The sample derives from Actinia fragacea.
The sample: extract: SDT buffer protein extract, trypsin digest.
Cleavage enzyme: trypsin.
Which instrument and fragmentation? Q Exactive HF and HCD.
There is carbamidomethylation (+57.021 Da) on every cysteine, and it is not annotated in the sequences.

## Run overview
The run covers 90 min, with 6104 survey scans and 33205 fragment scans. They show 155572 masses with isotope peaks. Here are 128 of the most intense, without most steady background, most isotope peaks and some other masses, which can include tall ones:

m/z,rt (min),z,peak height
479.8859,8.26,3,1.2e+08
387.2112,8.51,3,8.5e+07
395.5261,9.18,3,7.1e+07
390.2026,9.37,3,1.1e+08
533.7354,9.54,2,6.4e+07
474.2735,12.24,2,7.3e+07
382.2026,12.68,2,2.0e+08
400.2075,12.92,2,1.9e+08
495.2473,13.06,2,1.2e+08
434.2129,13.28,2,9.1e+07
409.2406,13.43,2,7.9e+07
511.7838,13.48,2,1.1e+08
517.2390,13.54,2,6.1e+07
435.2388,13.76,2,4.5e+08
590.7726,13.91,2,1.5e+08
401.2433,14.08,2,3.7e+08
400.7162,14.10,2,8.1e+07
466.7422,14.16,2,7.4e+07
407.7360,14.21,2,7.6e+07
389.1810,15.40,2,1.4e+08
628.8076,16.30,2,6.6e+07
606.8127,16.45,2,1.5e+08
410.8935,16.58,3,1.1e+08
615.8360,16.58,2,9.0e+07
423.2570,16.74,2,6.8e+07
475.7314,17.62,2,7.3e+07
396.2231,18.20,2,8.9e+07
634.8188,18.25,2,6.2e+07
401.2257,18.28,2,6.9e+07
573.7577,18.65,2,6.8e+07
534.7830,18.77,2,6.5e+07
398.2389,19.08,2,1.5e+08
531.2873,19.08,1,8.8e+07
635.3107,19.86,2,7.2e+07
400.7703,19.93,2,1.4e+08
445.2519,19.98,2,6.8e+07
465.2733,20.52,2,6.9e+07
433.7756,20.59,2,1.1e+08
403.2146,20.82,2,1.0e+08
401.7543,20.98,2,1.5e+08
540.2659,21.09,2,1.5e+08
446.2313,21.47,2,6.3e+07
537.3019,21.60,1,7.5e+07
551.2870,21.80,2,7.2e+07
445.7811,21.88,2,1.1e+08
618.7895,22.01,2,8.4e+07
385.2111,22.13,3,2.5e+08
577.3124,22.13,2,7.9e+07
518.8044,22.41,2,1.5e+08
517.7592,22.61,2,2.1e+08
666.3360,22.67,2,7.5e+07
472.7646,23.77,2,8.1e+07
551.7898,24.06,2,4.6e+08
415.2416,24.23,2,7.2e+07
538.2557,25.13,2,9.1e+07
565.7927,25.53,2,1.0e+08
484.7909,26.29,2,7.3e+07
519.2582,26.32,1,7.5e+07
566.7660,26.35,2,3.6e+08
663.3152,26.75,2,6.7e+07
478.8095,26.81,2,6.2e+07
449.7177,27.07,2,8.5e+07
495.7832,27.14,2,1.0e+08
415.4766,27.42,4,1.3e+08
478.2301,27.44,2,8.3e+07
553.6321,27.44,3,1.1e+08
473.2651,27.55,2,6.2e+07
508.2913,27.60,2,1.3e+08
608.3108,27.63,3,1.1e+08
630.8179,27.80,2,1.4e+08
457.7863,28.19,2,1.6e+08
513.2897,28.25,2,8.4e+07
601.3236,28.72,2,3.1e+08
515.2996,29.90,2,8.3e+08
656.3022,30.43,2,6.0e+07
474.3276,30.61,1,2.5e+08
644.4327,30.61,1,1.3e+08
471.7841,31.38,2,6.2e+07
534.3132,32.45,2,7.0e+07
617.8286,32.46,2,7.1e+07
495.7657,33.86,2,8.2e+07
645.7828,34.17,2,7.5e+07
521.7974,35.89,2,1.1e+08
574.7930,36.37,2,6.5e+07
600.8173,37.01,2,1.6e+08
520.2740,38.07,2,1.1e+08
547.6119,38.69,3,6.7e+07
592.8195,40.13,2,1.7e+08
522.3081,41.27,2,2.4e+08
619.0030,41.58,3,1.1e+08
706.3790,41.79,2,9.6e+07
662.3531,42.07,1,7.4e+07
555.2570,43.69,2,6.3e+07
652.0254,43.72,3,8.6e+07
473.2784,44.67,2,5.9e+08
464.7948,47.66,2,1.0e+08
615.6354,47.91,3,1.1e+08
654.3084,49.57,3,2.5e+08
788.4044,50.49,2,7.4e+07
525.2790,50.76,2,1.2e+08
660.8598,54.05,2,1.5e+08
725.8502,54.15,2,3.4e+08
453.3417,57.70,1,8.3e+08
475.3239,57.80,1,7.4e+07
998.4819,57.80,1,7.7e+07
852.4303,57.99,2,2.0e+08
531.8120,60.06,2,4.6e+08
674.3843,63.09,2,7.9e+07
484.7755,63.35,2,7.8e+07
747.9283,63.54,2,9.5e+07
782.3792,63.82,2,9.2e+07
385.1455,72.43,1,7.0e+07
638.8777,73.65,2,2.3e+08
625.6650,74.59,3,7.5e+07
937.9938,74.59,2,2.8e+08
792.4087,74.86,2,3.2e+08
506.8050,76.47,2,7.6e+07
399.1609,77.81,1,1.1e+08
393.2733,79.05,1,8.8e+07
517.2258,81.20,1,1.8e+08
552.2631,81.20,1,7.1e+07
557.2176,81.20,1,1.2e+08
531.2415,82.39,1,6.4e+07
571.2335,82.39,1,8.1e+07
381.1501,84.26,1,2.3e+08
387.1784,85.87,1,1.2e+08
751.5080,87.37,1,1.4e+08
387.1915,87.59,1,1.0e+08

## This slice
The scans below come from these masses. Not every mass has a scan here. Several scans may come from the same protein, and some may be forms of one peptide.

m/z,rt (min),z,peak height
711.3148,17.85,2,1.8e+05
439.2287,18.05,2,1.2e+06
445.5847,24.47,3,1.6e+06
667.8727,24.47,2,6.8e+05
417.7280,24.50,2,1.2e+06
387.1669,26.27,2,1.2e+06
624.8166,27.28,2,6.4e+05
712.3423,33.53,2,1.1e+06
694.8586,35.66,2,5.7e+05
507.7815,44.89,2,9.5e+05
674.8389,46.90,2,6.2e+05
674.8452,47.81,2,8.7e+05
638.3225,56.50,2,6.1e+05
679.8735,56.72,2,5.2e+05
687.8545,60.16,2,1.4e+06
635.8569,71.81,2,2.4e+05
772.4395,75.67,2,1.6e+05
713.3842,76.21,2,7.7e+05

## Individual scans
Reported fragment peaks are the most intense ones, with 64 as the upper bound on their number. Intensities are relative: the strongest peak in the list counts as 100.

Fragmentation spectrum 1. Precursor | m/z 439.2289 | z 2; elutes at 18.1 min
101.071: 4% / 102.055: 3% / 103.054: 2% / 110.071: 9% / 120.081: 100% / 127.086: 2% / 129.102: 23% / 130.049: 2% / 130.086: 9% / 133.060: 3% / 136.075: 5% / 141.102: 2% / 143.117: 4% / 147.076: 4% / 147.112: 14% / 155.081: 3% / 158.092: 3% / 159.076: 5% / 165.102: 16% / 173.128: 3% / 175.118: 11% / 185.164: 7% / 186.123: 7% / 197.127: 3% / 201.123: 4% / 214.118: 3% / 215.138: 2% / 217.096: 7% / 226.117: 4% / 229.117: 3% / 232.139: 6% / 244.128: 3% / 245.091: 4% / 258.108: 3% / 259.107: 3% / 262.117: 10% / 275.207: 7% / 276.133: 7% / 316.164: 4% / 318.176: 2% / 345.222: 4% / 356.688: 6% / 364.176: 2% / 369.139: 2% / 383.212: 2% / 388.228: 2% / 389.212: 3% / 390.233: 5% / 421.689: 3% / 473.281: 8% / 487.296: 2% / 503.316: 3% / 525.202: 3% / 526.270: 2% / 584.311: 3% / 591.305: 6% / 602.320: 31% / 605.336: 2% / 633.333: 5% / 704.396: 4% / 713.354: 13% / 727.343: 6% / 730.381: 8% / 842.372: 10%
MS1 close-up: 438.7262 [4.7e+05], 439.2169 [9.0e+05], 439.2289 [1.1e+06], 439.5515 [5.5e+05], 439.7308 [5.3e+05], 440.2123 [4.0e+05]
Annotation: 175.118 is y1, 232.139 is y2, 345.222 is y3, 473.281 is y4, 602.320 is y5, 730.381 is y6, 276.133 is b2, 158.092 is y1-17, 584.311 is y5-18, 713.354 is y6-17, 356.688 is y6-18^2+, 259.107 is b2-17, 258.108 is int(QE), 101.071 is Imm-Q, 102.055 is Imm-E, 120.081 is Imm-F
Interpretation: FQEQIGR [very high, 99%]

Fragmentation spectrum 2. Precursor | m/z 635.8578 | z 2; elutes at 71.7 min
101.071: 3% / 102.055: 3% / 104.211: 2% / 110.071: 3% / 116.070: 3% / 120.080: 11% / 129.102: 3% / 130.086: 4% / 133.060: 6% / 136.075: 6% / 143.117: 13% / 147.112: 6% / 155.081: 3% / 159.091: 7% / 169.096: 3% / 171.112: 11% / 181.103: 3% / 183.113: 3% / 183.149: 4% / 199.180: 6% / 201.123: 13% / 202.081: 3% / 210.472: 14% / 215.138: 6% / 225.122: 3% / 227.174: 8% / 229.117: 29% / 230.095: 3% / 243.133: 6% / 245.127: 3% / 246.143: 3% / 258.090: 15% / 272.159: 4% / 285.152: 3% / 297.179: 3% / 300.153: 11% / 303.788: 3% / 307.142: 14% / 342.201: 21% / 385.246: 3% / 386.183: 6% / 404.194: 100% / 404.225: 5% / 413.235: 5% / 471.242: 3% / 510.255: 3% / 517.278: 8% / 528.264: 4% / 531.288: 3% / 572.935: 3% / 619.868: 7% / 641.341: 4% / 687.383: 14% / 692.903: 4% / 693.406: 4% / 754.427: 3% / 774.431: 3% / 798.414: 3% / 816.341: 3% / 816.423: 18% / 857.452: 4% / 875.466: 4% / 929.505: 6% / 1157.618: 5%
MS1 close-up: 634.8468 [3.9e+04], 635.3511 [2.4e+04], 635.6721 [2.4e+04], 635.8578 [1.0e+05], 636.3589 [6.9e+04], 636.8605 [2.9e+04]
Annotation: 147.112 is y1, 307.142 is y2, 404.194 is y3, 517.278 is y4, 687.383 is y6, 816.423 is y7, 929.505 is y8, 1157.618 is y10, 229.117 is b2, 342.201 is b3, 641.341 is b6, 754.427 is b7, 129.102 is y1-18, 130.086 is y1-17, 386.183 is y3-18, 798.414 is y7-18, 201.123 is a2, 143.117 is int(GL-28), 171.112 is int(GL), 199.180 is int(LL-28), 215.138 is int(LE-28), 225.122 is int(LE-18), 227.174 is int(LL), 230.095 is int(PC-28), 243.133 is int(LE), 258.090 is int(PC), 300.153 is int(LEG), 413.235 is int(LLEG), 471.242 is int(DLLE), 102.055 is Imm-E
Interpretation: IDLLEGLIPCK [very high, 99%]

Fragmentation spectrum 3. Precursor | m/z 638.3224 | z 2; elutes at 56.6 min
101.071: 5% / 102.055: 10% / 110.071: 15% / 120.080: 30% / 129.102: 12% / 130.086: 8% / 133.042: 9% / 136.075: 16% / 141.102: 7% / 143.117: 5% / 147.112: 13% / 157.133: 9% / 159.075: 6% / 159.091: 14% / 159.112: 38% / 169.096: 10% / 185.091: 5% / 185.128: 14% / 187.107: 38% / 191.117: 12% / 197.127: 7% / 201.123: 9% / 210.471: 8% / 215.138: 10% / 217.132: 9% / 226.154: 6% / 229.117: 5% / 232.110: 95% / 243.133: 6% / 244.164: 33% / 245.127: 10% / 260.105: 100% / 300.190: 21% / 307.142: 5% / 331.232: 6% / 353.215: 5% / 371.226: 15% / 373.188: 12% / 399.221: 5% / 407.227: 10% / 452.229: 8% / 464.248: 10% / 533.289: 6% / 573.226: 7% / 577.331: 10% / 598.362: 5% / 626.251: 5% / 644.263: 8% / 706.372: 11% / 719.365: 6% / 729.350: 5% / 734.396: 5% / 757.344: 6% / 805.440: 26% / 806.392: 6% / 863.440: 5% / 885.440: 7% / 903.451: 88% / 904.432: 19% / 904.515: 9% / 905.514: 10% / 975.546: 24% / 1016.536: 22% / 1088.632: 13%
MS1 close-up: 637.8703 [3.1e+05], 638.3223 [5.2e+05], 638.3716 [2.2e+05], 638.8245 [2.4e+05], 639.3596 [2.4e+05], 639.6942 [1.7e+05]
Annotation: 147.112 is y1, 331.232 is y3, 533.289 is y5, 719.365 is y6, 806.392 is y7, 903.451 is y8, 452.229 is y8^2+, 1016.536 is y9, 260.105 is b2, 373.188 is b3, 129.102 is y1-18, 130.086 is y1-17, 885.440 is y8-18, 133.042 is a1, 232.110 is a2, 157.133 is int(AL-28), 185.091 is int(PS), 185.128 is int(AL), 573.226 is int(PSWSD), 644.263 is int(PSWSDA), 159.091 is Imm-W
Interpretation: CVIPSWSDALK [very high, 99%]

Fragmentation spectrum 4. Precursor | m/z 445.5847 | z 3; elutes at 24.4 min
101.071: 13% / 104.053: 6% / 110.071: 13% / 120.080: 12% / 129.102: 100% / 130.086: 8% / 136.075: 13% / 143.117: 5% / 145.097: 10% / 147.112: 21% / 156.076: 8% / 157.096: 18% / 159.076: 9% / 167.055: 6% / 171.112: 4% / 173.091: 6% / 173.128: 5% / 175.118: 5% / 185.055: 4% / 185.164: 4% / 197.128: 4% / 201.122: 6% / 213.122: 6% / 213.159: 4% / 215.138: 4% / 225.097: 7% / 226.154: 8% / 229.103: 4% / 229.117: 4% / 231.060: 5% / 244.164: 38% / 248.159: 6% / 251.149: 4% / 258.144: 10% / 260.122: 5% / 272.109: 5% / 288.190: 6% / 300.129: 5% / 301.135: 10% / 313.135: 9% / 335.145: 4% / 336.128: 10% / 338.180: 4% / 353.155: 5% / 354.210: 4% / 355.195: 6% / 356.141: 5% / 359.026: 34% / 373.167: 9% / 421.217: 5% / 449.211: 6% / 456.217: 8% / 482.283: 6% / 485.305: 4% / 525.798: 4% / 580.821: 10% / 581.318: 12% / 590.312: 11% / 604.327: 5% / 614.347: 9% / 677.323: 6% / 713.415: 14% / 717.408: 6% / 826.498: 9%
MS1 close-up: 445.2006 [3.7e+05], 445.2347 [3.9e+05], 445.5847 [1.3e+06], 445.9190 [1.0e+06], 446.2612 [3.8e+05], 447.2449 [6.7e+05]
Annotation: 147.112 is y1, 244.164 is y2, 485.305 is y4, 614.347 is y5, 713.415 is y6, 826.498 is y7, 482.283 is y8^2+, 525.798 is y9^2+, 157.096 is b2, 130.086 is y1-17, 226.154 is y2-18, 354.210 is y3-18, 355.195 is y3-17, 580.821 is y10-18^2+, 581.318 is y10-17^2+, 129.102 is a2, 185.164 is int(LV-28), 201.122 is int(VE-28), 213.159 is int(LV), 225.097 is int(SH), 229.117 is int(VE), 251.149 is int(HL), 335.145 is int(QSH-18), 338.180 is int(SHL), 353.155 is int(QSH), 101.071 is Imm-Q, 110.071 is Imm-H
Interpretation: GVQSHLVEIQPK [very high, 99%]

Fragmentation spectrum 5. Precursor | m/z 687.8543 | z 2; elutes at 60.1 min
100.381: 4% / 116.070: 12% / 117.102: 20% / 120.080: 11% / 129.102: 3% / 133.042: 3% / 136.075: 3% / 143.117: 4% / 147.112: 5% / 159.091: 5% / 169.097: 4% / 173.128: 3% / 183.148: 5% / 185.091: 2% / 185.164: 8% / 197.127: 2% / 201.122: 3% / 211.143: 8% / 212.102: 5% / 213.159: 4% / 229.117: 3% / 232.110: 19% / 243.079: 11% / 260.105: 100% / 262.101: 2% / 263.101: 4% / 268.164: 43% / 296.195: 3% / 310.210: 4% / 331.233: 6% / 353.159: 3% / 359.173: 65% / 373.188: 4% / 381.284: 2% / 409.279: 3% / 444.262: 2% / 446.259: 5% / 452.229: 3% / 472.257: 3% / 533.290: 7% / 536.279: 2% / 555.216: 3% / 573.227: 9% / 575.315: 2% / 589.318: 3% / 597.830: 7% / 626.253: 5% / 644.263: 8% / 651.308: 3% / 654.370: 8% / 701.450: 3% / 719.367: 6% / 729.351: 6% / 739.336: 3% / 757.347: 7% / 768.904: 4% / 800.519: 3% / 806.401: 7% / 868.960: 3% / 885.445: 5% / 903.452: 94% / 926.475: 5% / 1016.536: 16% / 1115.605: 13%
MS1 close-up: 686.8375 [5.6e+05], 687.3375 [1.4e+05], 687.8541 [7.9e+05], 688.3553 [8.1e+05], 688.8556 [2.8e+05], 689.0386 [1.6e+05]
Against scan 3, this peptide measures about 99.06 Da heavier. Shared peaks include scan 3's y1, y3, y5, y6, y7, y8, y8^2+ and y9. Moved by the same mass: that scan's b2 to 359.173 (b3 here), b3 to 472.257 (b4 here).
Annotation: 147.112 is y1, 331.233 is y3, 446.259 is y4, 533.290 is y5, 719.367 is y6, 806.401 is y7, 903.452 is y8, 452.229 is y8^2+, 1016.536 is y9, 1115.605 is y10, 260.105 is b2, 359.173 is b3, 472.257 is b4, 129.102 is y1-18, 885.445 is y8-18, 232.110 is a2, 444.262 is a4, 183.148 is int(IP-28), 185.091 is int(PS), 185.164 is int(VI-28), 211.143 is int(IP), 213.159 is int(VI), 310.210 is int(VIP), 373.188 is int(CVI), 573.227 is int(PSWSD), 644.263 is int(PSWSDA), 133.042 is Imm-C(cam), 159.091 is Imm-W
Interpretation: VCVIPSWSDALK [very high, 99%]

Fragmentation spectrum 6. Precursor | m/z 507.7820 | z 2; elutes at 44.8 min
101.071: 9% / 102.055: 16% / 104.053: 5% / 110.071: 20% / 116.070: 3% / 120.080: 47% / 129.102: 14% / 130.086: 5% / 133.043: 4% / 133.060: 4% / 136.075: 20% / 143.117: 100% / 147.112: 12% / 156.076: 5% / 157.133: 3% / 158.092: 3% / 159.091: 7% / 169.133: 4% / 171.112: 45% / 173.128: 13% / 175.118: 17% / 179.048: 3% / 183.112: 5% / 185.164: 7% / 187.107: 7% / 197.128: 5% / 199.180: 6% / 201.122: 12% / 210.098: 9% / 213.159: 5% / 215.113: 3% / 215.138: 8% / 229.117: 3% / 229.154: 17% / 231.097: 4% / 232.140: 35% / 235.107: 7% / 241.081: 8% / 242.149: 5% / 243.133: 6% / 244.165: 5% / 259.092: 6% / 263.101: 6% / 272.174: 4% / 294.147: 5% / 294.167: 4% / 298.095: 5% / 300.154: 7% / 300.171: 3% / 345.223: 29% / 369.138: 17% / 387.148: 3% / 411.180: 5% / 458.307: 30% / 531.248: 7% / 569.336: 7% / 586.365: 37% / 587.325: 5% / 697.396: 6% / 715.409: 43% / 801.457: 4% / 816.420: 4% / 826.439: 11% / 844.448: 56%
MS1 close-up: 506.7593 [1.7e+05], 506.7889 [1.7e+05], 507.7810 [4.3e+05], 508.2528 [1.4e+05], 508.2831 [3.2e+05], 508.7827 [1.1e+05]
Annotation: 175.118 is y1, 232.140 is y2, 345.223 is y3, 458.307 is y4, 586.365 is y5, 715.409 is y6, 844.448 is y7, 171.112 is b2, 300.154 is b3, 158.092 is y1-17, 215.113 is y2-17, 569.336 is y5-17, 697.396 is y6-18, 826.439 is y7-18, 143.117 is a2, 215.138 is int(LE-28), 231.097 is int(EE-28), 241.081 is int(EE-18), 242.149 is int(QL), 243.133 is int(LE), 259.092 is int(EE), 369.138 is int(EEQ-18), 387.148 is int(EEQ), 101.071 is Imm-Q, 102.055 is Imm-E
Interpretation: GLEEQLLGR [very high, 99%]

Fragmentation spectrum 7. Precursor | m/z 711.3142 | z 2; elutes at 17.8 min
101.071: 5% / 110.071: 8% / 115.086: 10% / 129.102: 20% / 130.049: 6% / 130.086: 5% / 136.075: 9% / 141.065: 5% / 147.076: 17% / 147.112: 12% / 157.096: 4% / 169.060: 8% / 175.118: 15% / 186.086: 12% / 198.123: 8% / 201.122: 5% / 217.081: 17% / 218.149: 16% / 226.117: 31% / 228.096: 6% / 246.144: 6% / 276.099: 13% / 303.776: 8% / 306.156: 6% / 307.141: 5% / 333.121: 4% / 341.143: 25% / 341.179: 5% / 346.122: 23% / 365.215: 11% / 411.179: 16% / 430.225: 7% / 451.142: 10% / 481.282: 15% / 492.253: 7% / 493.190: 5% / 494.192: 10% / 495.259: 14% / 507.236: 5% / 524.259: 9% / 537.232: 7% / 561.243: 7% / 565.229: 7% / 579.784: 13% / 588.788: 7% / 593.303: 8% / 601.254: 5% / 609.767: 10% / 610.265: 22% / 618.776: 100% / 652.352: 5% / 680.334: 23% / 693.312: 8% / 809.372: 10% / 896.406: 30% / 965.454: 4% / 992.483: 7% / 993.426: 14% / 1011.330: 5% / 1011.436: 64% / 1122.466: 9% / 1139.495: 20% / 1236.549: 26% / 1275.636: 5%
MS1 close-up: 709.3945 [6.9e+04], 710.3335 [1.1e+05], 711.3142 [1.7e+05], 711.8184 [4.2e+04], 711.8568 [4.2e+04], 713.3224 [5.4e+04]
Annotation: 175.118 is y1, 306.156 is y2, 492.253 is y4, 593.303 is y5, 680.334 is y6, 809.372 is y7, 896.406 is y8, 1011.436 is y9, 1139.495 is y10, 1236.549 is y11, 618.776 is y11^2+, 186.086 is b2, 993.426 is y9-18, 1122.466 is y10-17, 561.243 is y10-18^2+, 609.767 is y11-18^2+, 610.265 is y11-17^2+, 169.060 is b2-17, 198.123 is int(PQ-28), 217.081 is int(SE), 226.117 is int(PQ), 341.143 is int(PQD), 101.071 is Imm-Q
Interpretation: ANPQDSESTSVMR [high, 90%]

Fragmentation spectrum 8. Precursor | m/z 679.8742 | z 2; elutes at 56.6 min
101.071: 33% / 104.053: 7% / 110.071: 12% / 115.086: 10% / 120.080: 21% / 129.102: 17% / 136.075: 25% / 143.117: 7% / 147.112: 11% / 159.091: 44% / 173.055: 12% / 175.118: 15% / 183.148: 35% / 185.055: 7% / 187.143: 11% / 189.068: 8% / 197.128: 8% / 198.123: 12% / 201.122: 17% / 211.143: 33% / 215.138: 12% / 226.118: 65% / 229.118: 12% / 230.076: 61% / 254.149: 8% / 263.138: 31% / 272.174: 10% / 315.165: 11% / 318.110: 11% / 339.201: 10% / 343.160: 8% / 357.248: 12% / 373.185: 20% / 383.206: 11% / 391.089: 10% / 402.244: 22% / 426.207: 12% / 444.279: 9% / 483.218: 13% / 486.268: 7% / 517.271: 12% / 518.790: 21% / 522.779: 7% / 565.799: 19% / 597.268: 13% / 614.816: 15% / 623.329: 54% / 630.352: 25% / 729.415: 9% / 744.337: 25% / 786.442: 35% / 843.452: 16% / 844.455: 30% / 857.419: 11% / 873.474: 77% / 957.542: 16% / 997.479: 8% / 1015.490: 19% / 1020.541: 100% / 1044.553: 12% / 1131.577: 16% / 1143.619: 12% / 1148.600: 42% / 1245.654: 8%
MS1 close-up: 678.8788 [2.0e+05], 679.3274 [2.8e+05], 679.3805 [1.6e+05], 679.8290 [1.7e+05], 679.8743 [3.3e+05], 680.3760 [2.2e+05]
Annotation: 175.118 is y1, 402.244 is y3, 517.271 is y4, 630.352 is y5, 729.415 is y6, 786.442 is y7, 873.474 is y8, 1020.541 is y9, 1148.600 is y10, 1245.654 is y11, 623.329 is y11^2+, 211.143 is b2, 339.201 is b3, 486.268 is b4, 1131.577 is y10-17, 565.799 is y10-18^2+, 614.816 is y11-17^2+, 183.148 is a2, 198.123 is int(PQ-28), 201.122 is int(LD-28), 226.118 is int(PQ), 229.118 is int(LD), 343.160 is int(DQV), 373.185 is int(PQF), 101.071 is Imm-Q, 120.080 is Imm-F
Interpretation: LPQFSGVLDQVR [very high, 99%]

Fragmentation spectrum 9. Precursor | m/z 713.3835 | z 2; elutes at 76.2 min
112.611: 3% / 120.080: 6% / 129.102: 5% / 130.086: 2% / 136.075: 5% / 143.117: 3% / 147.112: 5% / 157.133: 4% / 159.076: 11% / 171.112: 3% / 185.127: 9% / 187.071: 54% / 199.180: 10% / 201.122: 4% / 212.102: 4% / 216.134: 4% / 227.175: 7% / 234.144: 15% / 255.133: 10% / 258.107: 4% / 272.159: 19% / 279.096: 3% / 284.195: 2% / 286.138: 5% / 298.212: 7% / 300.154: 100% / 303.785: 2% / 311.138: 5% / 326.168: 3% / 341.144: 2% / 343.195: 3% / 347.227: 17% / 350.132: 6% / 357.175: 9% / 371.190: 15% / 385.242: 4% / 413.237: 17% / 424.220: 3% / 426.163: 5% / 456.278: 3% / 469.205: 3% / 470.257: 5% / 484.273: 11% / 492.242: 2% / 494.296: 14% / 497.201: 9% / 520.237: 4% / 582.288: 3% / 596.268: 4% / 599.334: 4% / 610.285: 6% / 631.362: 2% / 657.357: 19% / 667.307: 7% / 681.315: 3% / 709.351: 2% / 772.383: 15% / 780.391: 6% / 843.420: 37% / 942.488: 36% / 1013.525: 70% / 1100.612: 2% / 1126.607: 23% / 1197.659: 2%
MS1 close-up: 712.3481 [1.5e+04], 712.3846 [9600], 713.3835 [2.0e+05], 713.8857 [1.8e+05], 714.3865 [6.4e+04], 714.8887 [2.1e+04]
Annotation: 147.112 is y1, 234.144 is y2, 347.227 is y3, 494.296 is y4, 657.357 is y5, 772.383 is y6, 843.420 is y7, 942.488 is y8, 1013.525 is y9, 1126.607 is y10, 187.071 is b2, 300.154 is b3, 413.237 is b4, 484.273 is b5, 129.102 is y1-18, 130.086 is y1-17, 216.134 is y2-18, 159.076 is a2, 272.159 is a3, 385.242 is a4, 456.278 is a5, 143.117 is int(AV-28), 157.133 is int(AL-28), 171.112 is int(AV), 185.127 is int(AL), 199.180 is int(LI-28), 201.122 is int(LS), 227.175 is int(LI), 279.096 is int(DY), 284.195 is int(IAV), 286.138 is int(VAD), 298.212 is int(ALI), 311.138 is int(YF), 350.132 is int(ADY), 357.175 is int(AVAD), 424.220 is int(YFL), 426.163 is int(DYF), 497.201 is int(ADYF), 120.080 is Imm-F, 136.075 is Imm-Y
Interpretation: DALIAVADYFLSK [very high, 99%]

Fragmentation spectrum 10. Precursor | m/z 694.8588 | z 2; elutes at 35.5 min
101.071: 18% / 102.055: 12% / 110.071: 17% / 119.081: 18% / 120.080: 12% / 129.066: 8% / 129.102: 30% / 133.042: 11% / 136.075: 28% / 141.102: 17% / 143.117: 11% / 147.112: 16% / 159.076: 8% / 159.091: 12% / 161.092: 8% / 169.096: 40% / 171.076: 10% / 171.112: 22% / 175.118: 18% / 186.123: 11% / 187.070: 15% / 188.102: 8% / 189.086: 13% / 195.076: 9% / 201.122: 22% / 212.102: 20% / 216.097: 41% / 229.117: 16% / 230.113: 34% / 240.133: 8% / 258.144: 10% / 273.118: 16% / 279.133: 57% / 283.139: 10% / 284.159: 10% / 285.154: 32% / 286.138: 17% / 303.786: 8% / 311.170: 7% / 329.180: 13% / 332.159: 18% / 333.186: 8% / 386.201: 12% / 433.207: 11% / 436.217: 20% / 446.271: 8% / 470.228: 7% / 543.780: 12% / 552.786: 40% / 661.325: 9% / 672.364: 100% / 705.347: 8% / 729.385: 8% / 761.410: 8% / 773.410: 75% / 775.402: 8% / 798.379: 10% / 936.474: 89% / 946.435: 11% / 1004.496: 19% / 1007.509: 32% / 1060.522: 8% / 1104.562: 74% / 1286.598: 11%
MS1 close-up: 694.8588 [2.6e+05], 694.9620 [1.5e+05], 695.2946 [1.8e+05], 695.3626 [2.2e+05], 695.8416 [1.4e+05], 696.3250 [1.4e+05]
Annotation: 175.118 is y1, 333.186 is y3, 446.271 is y4, 672.364 is y6, 773.410 is y7, 936.474 is y8, 1007.509 is y9, 1104.562 is y10, 552.786 is y10^2+, 171.112 is b2, 285.154 is b3, 543.780 is y10-18^2+, 436.217 is b5-17, 143.117 is a2, 141.102 is int(PA-28), 159.076 is int(SA), 169.096 is int(PA), 201.122 is int(IS), 212.102 is int(NP), 283.139 is int(NPA), 332.159 is int(PAY), 433.207 is int(PAYT), 102.055 is Imm-E, 136.075 is Imm-Y
Interpretation: LGNPAYTPEISAR [very high, 99%]

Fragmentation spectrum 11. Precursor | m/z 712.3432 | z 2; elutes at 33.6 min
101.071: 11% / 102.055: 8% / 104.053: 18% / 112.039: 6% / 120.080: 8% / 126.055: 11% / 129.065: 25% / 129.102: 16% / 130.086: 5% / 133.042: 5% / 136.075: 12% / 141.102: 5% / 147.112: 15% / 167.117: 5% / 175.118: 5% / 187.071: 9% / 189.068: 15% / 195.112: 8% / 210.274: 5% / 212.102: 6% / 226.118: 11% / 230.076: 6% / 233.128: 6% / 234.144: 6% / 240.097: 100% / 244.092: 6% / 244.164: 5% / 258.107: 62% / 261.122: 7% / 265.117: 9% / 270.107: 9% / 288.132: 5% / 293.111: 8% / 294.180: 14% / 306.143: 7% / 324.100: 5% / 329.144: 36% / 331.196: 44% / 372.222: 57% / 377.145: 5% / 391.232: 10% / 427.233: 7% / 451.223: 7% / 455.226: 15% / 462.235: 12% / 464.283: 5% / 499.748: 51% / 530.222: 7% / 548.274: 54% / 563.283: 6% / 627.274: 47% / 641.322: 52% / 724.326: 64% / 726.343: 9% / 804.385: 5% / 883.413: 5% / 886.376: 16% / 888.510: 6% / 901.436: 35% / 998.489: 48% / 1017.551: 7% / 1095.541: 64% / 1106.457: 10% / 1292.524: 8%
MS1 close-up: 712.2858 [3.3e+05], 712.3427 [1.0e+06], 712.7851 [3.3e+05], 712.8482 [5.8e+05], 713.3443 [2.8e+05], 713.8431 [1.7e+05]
Annotation: 147.112 is y1, 372.222 is y3, 641.322 is y6, 804.385 is y7, 901.436 is y8, 451.223 is y8^2+, 998.489 is y9, 499.748 is y9^2+, 1095.541 is y10, 548.274 is y10^2+, 258.107 is b2, 329.144 is b3, 129.102 is y1-18, 130.086 is y1-17, 240.097 is b2-18, 102.055 is a1, 167.117 is int(PP-28), 195.112 is int(PP), 226.118 is int(PQ), 233.128 is int(PY-28), 261.122 is int(PY), 270.107 is int(PGD), 455.226 is int(PPPY), 530.222 is int(PYPGD), 627.274 is int(PPYPGD), 101.071 is Imm-Q, 136.075 is Imm-Y
Interpretation: [Acetyl]-SQAPPPYPGDPQK [very high, 99%]

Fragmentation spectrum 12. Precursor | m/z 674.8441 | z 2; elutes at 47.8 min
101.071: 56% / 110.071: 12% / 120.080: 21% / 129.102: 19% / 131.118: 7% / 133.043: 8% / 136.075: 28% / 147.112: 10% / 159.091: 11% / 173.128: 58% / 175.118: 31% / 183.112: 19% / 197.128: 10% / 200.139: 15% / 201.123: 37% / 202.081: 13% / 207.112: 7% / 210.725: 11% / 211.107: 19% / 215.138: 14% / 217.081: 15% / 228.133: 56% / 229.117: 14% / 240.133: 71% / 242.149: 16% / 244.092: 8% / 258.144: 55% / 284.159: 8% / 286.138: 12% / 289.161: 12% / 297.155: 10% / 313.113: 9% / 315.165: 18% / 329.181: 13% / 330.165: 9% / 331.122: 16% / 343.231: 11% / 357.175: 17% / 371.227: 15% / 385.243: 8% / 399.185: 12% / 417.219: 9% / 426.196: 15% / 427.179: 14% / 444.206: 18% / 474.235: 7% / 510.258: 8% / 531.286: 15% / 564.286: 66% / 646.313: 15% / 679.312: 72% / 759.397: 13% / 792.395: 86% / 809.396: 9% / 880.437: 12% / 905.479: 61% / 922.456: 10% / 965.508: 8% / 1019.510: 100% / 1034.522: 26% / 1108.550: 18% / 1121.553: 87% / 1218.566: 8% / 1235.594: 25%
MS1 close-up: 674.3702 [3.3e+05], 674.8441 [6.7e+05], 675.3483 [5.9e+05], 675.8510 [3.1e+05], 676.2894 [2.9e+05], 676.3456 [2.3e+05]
Annotation: 175.118 is y1, 289.161 is y2, 417.219 is y3, 564.286 is y4, 679.312 is y5, 792.395 is y6, 905.479 is y7, 1034.522 is y8, 1121.553 is y9, 1235.594 is y10, 228.133 is b2, 315.165 is b3, 444.206 is b4, 1218.566 is y10-17, 211.107 is b2-17, 297.155 is b3-18, 426.196 is b4-18, 427.179 is b4-17, 200.139 is a2, 201.123 is int(LD-28), 202.081 is int(NS), 217.081 is int(SE), 229.117 is int(LD), 313.113 is int(NSE-18), 330.165 is int(SEL), 331.122 is int(NSE), 101.071 is Imm-Q, 120.080 is Imm-F
Interpretation: INSELLDFQNR [very high, 99%]

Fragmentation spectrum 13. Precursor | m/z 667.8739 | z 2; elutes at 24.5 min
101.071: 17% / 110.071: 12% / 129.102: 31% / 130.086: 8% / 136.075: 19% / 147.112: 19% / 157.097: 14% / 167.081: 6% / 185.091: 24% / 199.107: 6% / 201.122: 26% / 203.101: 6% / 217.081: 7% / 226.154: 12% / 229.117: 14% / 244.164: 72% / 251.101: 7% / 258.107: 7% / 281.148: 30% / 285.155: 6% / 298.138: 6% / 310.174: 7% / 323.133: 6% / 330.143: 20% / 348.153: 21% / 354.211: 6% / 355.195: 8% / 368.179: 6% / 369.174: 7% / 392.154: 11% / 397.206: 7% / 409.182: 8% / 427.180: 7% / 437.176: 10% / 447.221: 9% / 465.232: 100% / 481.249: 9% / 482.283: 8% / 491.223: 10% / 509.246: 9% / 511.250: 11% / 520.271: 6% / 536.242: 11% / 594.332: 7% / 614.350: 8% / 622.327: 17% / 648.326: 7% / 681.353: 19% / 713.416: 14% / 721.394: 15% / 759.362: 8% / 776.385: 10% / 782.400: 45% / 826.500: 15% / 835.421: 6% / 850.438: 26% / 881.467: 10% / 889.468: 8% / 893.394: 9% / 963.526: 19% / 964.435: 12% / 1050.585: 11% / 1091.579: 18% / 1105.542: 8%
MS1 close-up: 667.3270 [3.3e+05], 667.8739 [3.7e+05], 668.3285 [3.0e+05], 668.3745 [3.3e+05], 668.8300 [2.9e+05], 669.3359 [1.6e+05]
Same neutral mass as scan 4, in a different charge state and at about the same time. Shared peaks include scan 4's b2, y1, y2, y5, y6, y7 and y8^2+.
Annotation: 147.112 is y1, 244.164 is y2, 614.350 is y5, 713.416 is y6, 826.500 is y7, 482.283 is y8^2+, 1050.585 is y9, 157.097 is b2, 285.155 is b3, 509.246 is b5, 622.327 is b6, 721.394 is b7, 850.438 is b8, 963.526 is b9, 1091.579 is b10, 130.086 is y1-17, 226.154 is y2-18, 354.211 is y3-18, 355.195 is y3-17, 129.102 is a2, 481.249 is a5, 594.332 is a6, 101.071 is Imm-Q, 110.071 is Imm-H
Interpretation: GVQSHLVEIQPK [very high, 99%]

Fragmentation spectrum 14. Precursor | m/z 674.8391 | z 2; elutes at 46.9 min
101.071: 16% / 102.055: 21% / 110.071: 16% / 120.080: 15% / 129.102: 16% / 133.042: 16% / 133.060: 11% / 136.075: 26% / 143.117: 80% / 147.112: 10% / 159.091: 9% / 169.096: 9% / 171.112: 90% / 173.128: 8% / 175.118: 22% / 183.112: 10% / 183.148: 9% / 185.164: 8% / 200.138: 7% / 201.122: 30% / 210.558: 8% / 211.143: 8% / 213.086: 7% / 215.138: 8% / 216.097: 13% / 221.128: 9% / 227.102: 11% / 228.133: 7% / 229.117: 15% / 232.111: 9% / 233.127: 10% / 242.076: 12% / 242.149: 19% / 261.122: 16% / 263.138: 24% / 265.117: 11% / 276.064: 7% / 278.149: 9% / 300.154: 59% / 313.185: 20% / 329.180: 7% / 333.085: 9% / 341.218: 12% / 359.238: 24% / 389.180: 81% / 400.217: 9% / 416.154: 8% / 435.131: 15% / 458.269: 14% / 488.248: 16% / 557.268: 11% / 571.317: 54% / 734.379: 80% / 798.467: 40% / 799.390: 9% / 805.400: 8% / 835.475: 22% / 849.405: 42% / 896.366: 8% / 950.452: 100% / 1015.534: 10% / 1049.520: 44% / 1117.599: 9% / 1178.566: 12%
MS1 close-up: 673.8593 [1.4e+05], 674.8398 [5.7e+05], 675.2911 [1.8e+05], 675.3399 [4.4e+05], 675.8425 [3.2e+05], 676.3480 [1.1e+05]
Annotation: 175.118 is y1, 359.238 is y3, 571.317 is y5, 734.379 is y6, 849.405 is y7, 950.452 is y8, 1049.520 is y9, 1178.566 is y10, 171.112 is b2, 300.154 is b3, 143.117 is a2, 173.128 is int(VT-28), 183.112 is int(VT-18), 201.122 is int(VT), 213.086 is int(PD), 229.117 is int(EV), 233.127 is int(YP-28), 261.122 is int(YP), 102.055 is Imm-E, 136.075 is Imm-Y
Interpretation: GLEVTDYPDIAR [very high, 99%]

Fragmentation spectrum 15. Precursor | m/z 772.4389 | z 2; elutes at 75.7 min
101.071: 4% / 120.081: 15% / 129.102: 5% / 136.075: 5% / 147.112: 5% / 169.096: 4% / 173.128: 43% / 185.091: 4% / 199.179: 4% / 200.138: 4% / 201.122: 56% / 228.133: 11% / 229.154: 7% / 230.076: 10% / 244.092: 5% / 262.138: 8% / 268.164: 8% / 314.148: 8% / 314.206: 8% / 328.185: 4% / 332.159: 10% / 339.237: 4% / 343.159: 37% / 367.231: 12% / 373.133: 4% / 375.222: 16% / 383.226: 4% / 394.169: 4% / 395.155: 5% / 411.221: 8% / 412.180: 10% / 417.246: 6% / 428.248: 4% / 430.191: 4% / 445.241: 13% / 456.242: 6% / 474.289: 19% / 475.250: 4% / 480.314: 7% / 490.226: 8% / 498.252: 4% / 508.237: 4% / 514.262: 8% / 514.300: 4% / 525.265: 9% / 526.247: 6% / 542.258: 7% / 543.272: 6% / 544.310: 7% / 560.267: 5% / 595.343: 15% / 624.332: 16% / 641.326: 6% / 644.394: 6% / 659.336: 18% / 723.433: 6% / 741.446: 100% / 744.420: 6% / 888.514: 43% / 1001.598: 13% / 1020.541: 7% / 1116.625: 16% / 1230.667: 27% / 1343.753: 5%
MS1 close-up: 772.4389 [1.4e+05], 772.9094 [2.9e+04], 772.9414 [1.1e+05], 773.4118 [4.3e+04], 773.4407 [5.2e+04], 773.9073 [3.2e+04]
Annotation: 147.112 is y1, 262.138 is y2, 375.222 is y3, 474.289 is y4, 644.394 is y6, 741.446 is y7, 888.514 is y8, 1001.598 is y9, 1116.625 is y10, 1230.667 is y11, 1343.753 is y12, 201.122 is b2, 314.206 is b3, 428.248 is b4, 543.272 is b5, 129.102 is y1-18, 723.433 is y7-18, 411.221 is b4-17, 525.265 is b5-18, 526.247 is b5-17, 173.128 is a2, 200.138 is int(IN-28), 228.133 is int(IN), 230.076 is int(ND), 268.164 is int(PGI), 328.185 is int(VLD), 343.159 is int(IND), 367.231 is int(PGIV), 456.242 is int(LIND), 480.314 is int(PGIVL), 490.226 is int(NDLF), 595.343 is int(PGIVLD), 120.081 is Imm-F
Interpretation: SLINDLFPGIVLDK [very high, 99%]

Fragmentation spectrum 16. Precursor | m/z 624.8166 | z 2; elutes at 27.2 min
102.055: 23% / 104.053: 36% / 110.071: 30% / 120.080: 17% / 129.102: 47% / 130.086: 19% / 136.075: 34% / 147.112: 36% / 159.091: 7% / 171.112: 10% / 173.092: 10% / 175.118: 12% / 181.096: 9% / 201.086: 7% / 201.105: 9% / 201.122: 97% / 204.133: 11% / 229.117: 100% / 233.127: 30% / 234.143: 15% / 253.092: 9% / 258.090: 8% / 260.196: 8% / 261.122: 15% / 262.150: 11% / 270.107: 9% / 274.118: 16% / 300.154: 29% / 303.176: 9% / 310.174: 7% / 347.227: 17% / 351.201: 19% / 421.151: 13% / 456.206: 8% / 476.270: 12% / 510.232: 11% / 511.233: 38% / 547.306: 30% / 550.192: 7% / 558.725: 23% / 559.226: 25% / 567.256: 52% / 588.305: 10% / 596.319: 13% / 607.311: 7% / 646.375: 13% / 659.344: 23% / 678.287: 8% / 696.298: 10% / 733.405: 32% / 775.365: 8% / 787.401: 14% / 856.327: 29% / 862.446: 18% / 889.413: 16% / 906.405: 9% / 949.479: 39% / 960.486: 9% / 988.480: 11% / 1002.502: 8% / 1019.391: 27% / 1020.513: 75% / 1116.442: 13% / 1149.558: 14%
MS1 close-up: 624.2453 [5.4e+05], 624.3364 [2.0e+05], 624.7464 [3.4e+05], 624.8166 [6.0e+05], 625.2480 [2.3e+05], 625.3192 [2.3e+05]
Annotation: 147.112 is y1, 234.143 is y2, 347.227 is y3, 476.270 is y4, 547.306 is y5, 646.375 is y6, 733.405 is y7, 862.446 is y8, 949.479 is y9, 1020.513 is y10, 1149.558 is y11, 229.117 is b2, 300.154 is b3, 129.102 is y1-18, 130.086 is y1-17, 1002.502 is y10-18, 201.122 is a2, 171.112 is int(VA), 173.092 is int(EA-28), 201.086 is int(EA), 102.055 is Imm-E
Interpretation: VEASESVAELSK [very high, 99%]

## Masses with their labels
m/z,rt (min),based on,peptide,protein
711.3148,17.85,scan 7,ANPQDSESTSVMR,"LOW QUALITY PROTEIN: dynein heavy chain 8, axonemal-like (A0A6P8ISM8)"
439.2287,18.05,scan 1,FQEQIGR,"LOW QUALITY PROTEIN: dynein heavy chain 8, axonemal-like (A0A6P8ISM8)"
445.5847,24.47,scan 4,GVQSHLVEIQPK,"LOW QUALITY PROTEIN: dynein heavy chain 8, axonemal-like (A0A6P8ISM8)"
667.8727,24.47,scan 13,GVQSHLVEIQPK,"LOW QUALITY PROTEIN: dynein heavy chain 8, axonemal-like (A0A6P8ISM8)"
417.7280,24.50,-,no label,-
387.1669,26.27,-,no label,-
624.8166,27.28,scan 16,VEASESVAELSK,"LOW QUALITY PROTEIN: dynein heavy chain 8, axonemal-like (A0A6P8ISM8)"
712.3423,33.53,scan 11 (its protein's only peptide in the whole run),[Acetyl]-SQAPPPYPGDPQK,Cell death-inducing p53-target protein 1 homolog (A0A6P8HUX7) (rests on one peptide)
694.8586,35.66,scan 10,LGNPAYTPEISAR,"LOW QUALITY PROTEIN: dynein heavy chain 8, axonemal-like (A0A6P8ISM8)"
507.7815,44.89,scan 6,GLEEQLLGR,"LOW QUALITY PROTEIN: dynein heavy chain 8, axonemal-like (A0A6P8ISM8)"
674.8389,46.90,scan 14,GLEVTDYPDIAR,"LOW QUALITY PROTEIN: dynein heavy chain 8, axonemal-like (A0A6P8ISM8)"
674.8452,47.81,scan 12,INSELLDFQNR,"LOW QUALITY PROTEIN: dynein heavy chain 8, axonemal-like (A0A6P8ISM8)"
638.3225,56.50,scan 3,CVIPSWSDALK,"LOW QUALITY PROTEIN: dynein heavy chain 8, axonemal-like (A0A6P8ISM8)"
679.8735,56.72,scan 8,LPQFSGVLDQVR,"LOW QUALITY PROTEIN: dynein heavy chain 8, axonemal-like (A0A6P8ISM8)"
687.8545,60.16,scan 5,VCVIPSWSDALK,"LOW QUALITY PROTEIN: dynein heavy chain 8, axonemal-like (A0A6P8ISM8)"
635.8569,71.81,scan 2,IDLLEGLIPCK,"LOW QUALITY PROTEIN: dynein heavy chain 8, axonemal-like (A0A6P8ISM8)"
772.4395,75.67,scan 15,SLINDLFPGIVLDK,"LOW QUALITY PROTEIN: dynein heavy chain 8, axonemal-like (A0A6P8ISM8)"
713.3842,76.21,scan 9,DALIAVADYFLSK,"LOW QUALITY PROTEIN: dynein heavy chain 8, axonemal-like (A0A6P8ISM8)"

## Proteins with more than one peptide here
- Scans 1, 2, 3, 4, 5, 6, 7, 8, 9, 10, 12, 13, 14, 15 and 16: 14 peptides of LOW QUALITY PROTEIN: dynein heavy chain 8, axonemal-like (LOC116303772, A0A6P8ISM8, Actinia tenebrosa). These scans cover residues 1242-1253, 1320-1331, 1369-1379, 2098-2110, 2130-2143, 2386-2396, 3043-3055, 3134-3145, 3267-3278, 3433-3439, 3621-3633, 3645-3653 and 3867-3878 of its 4540 residues.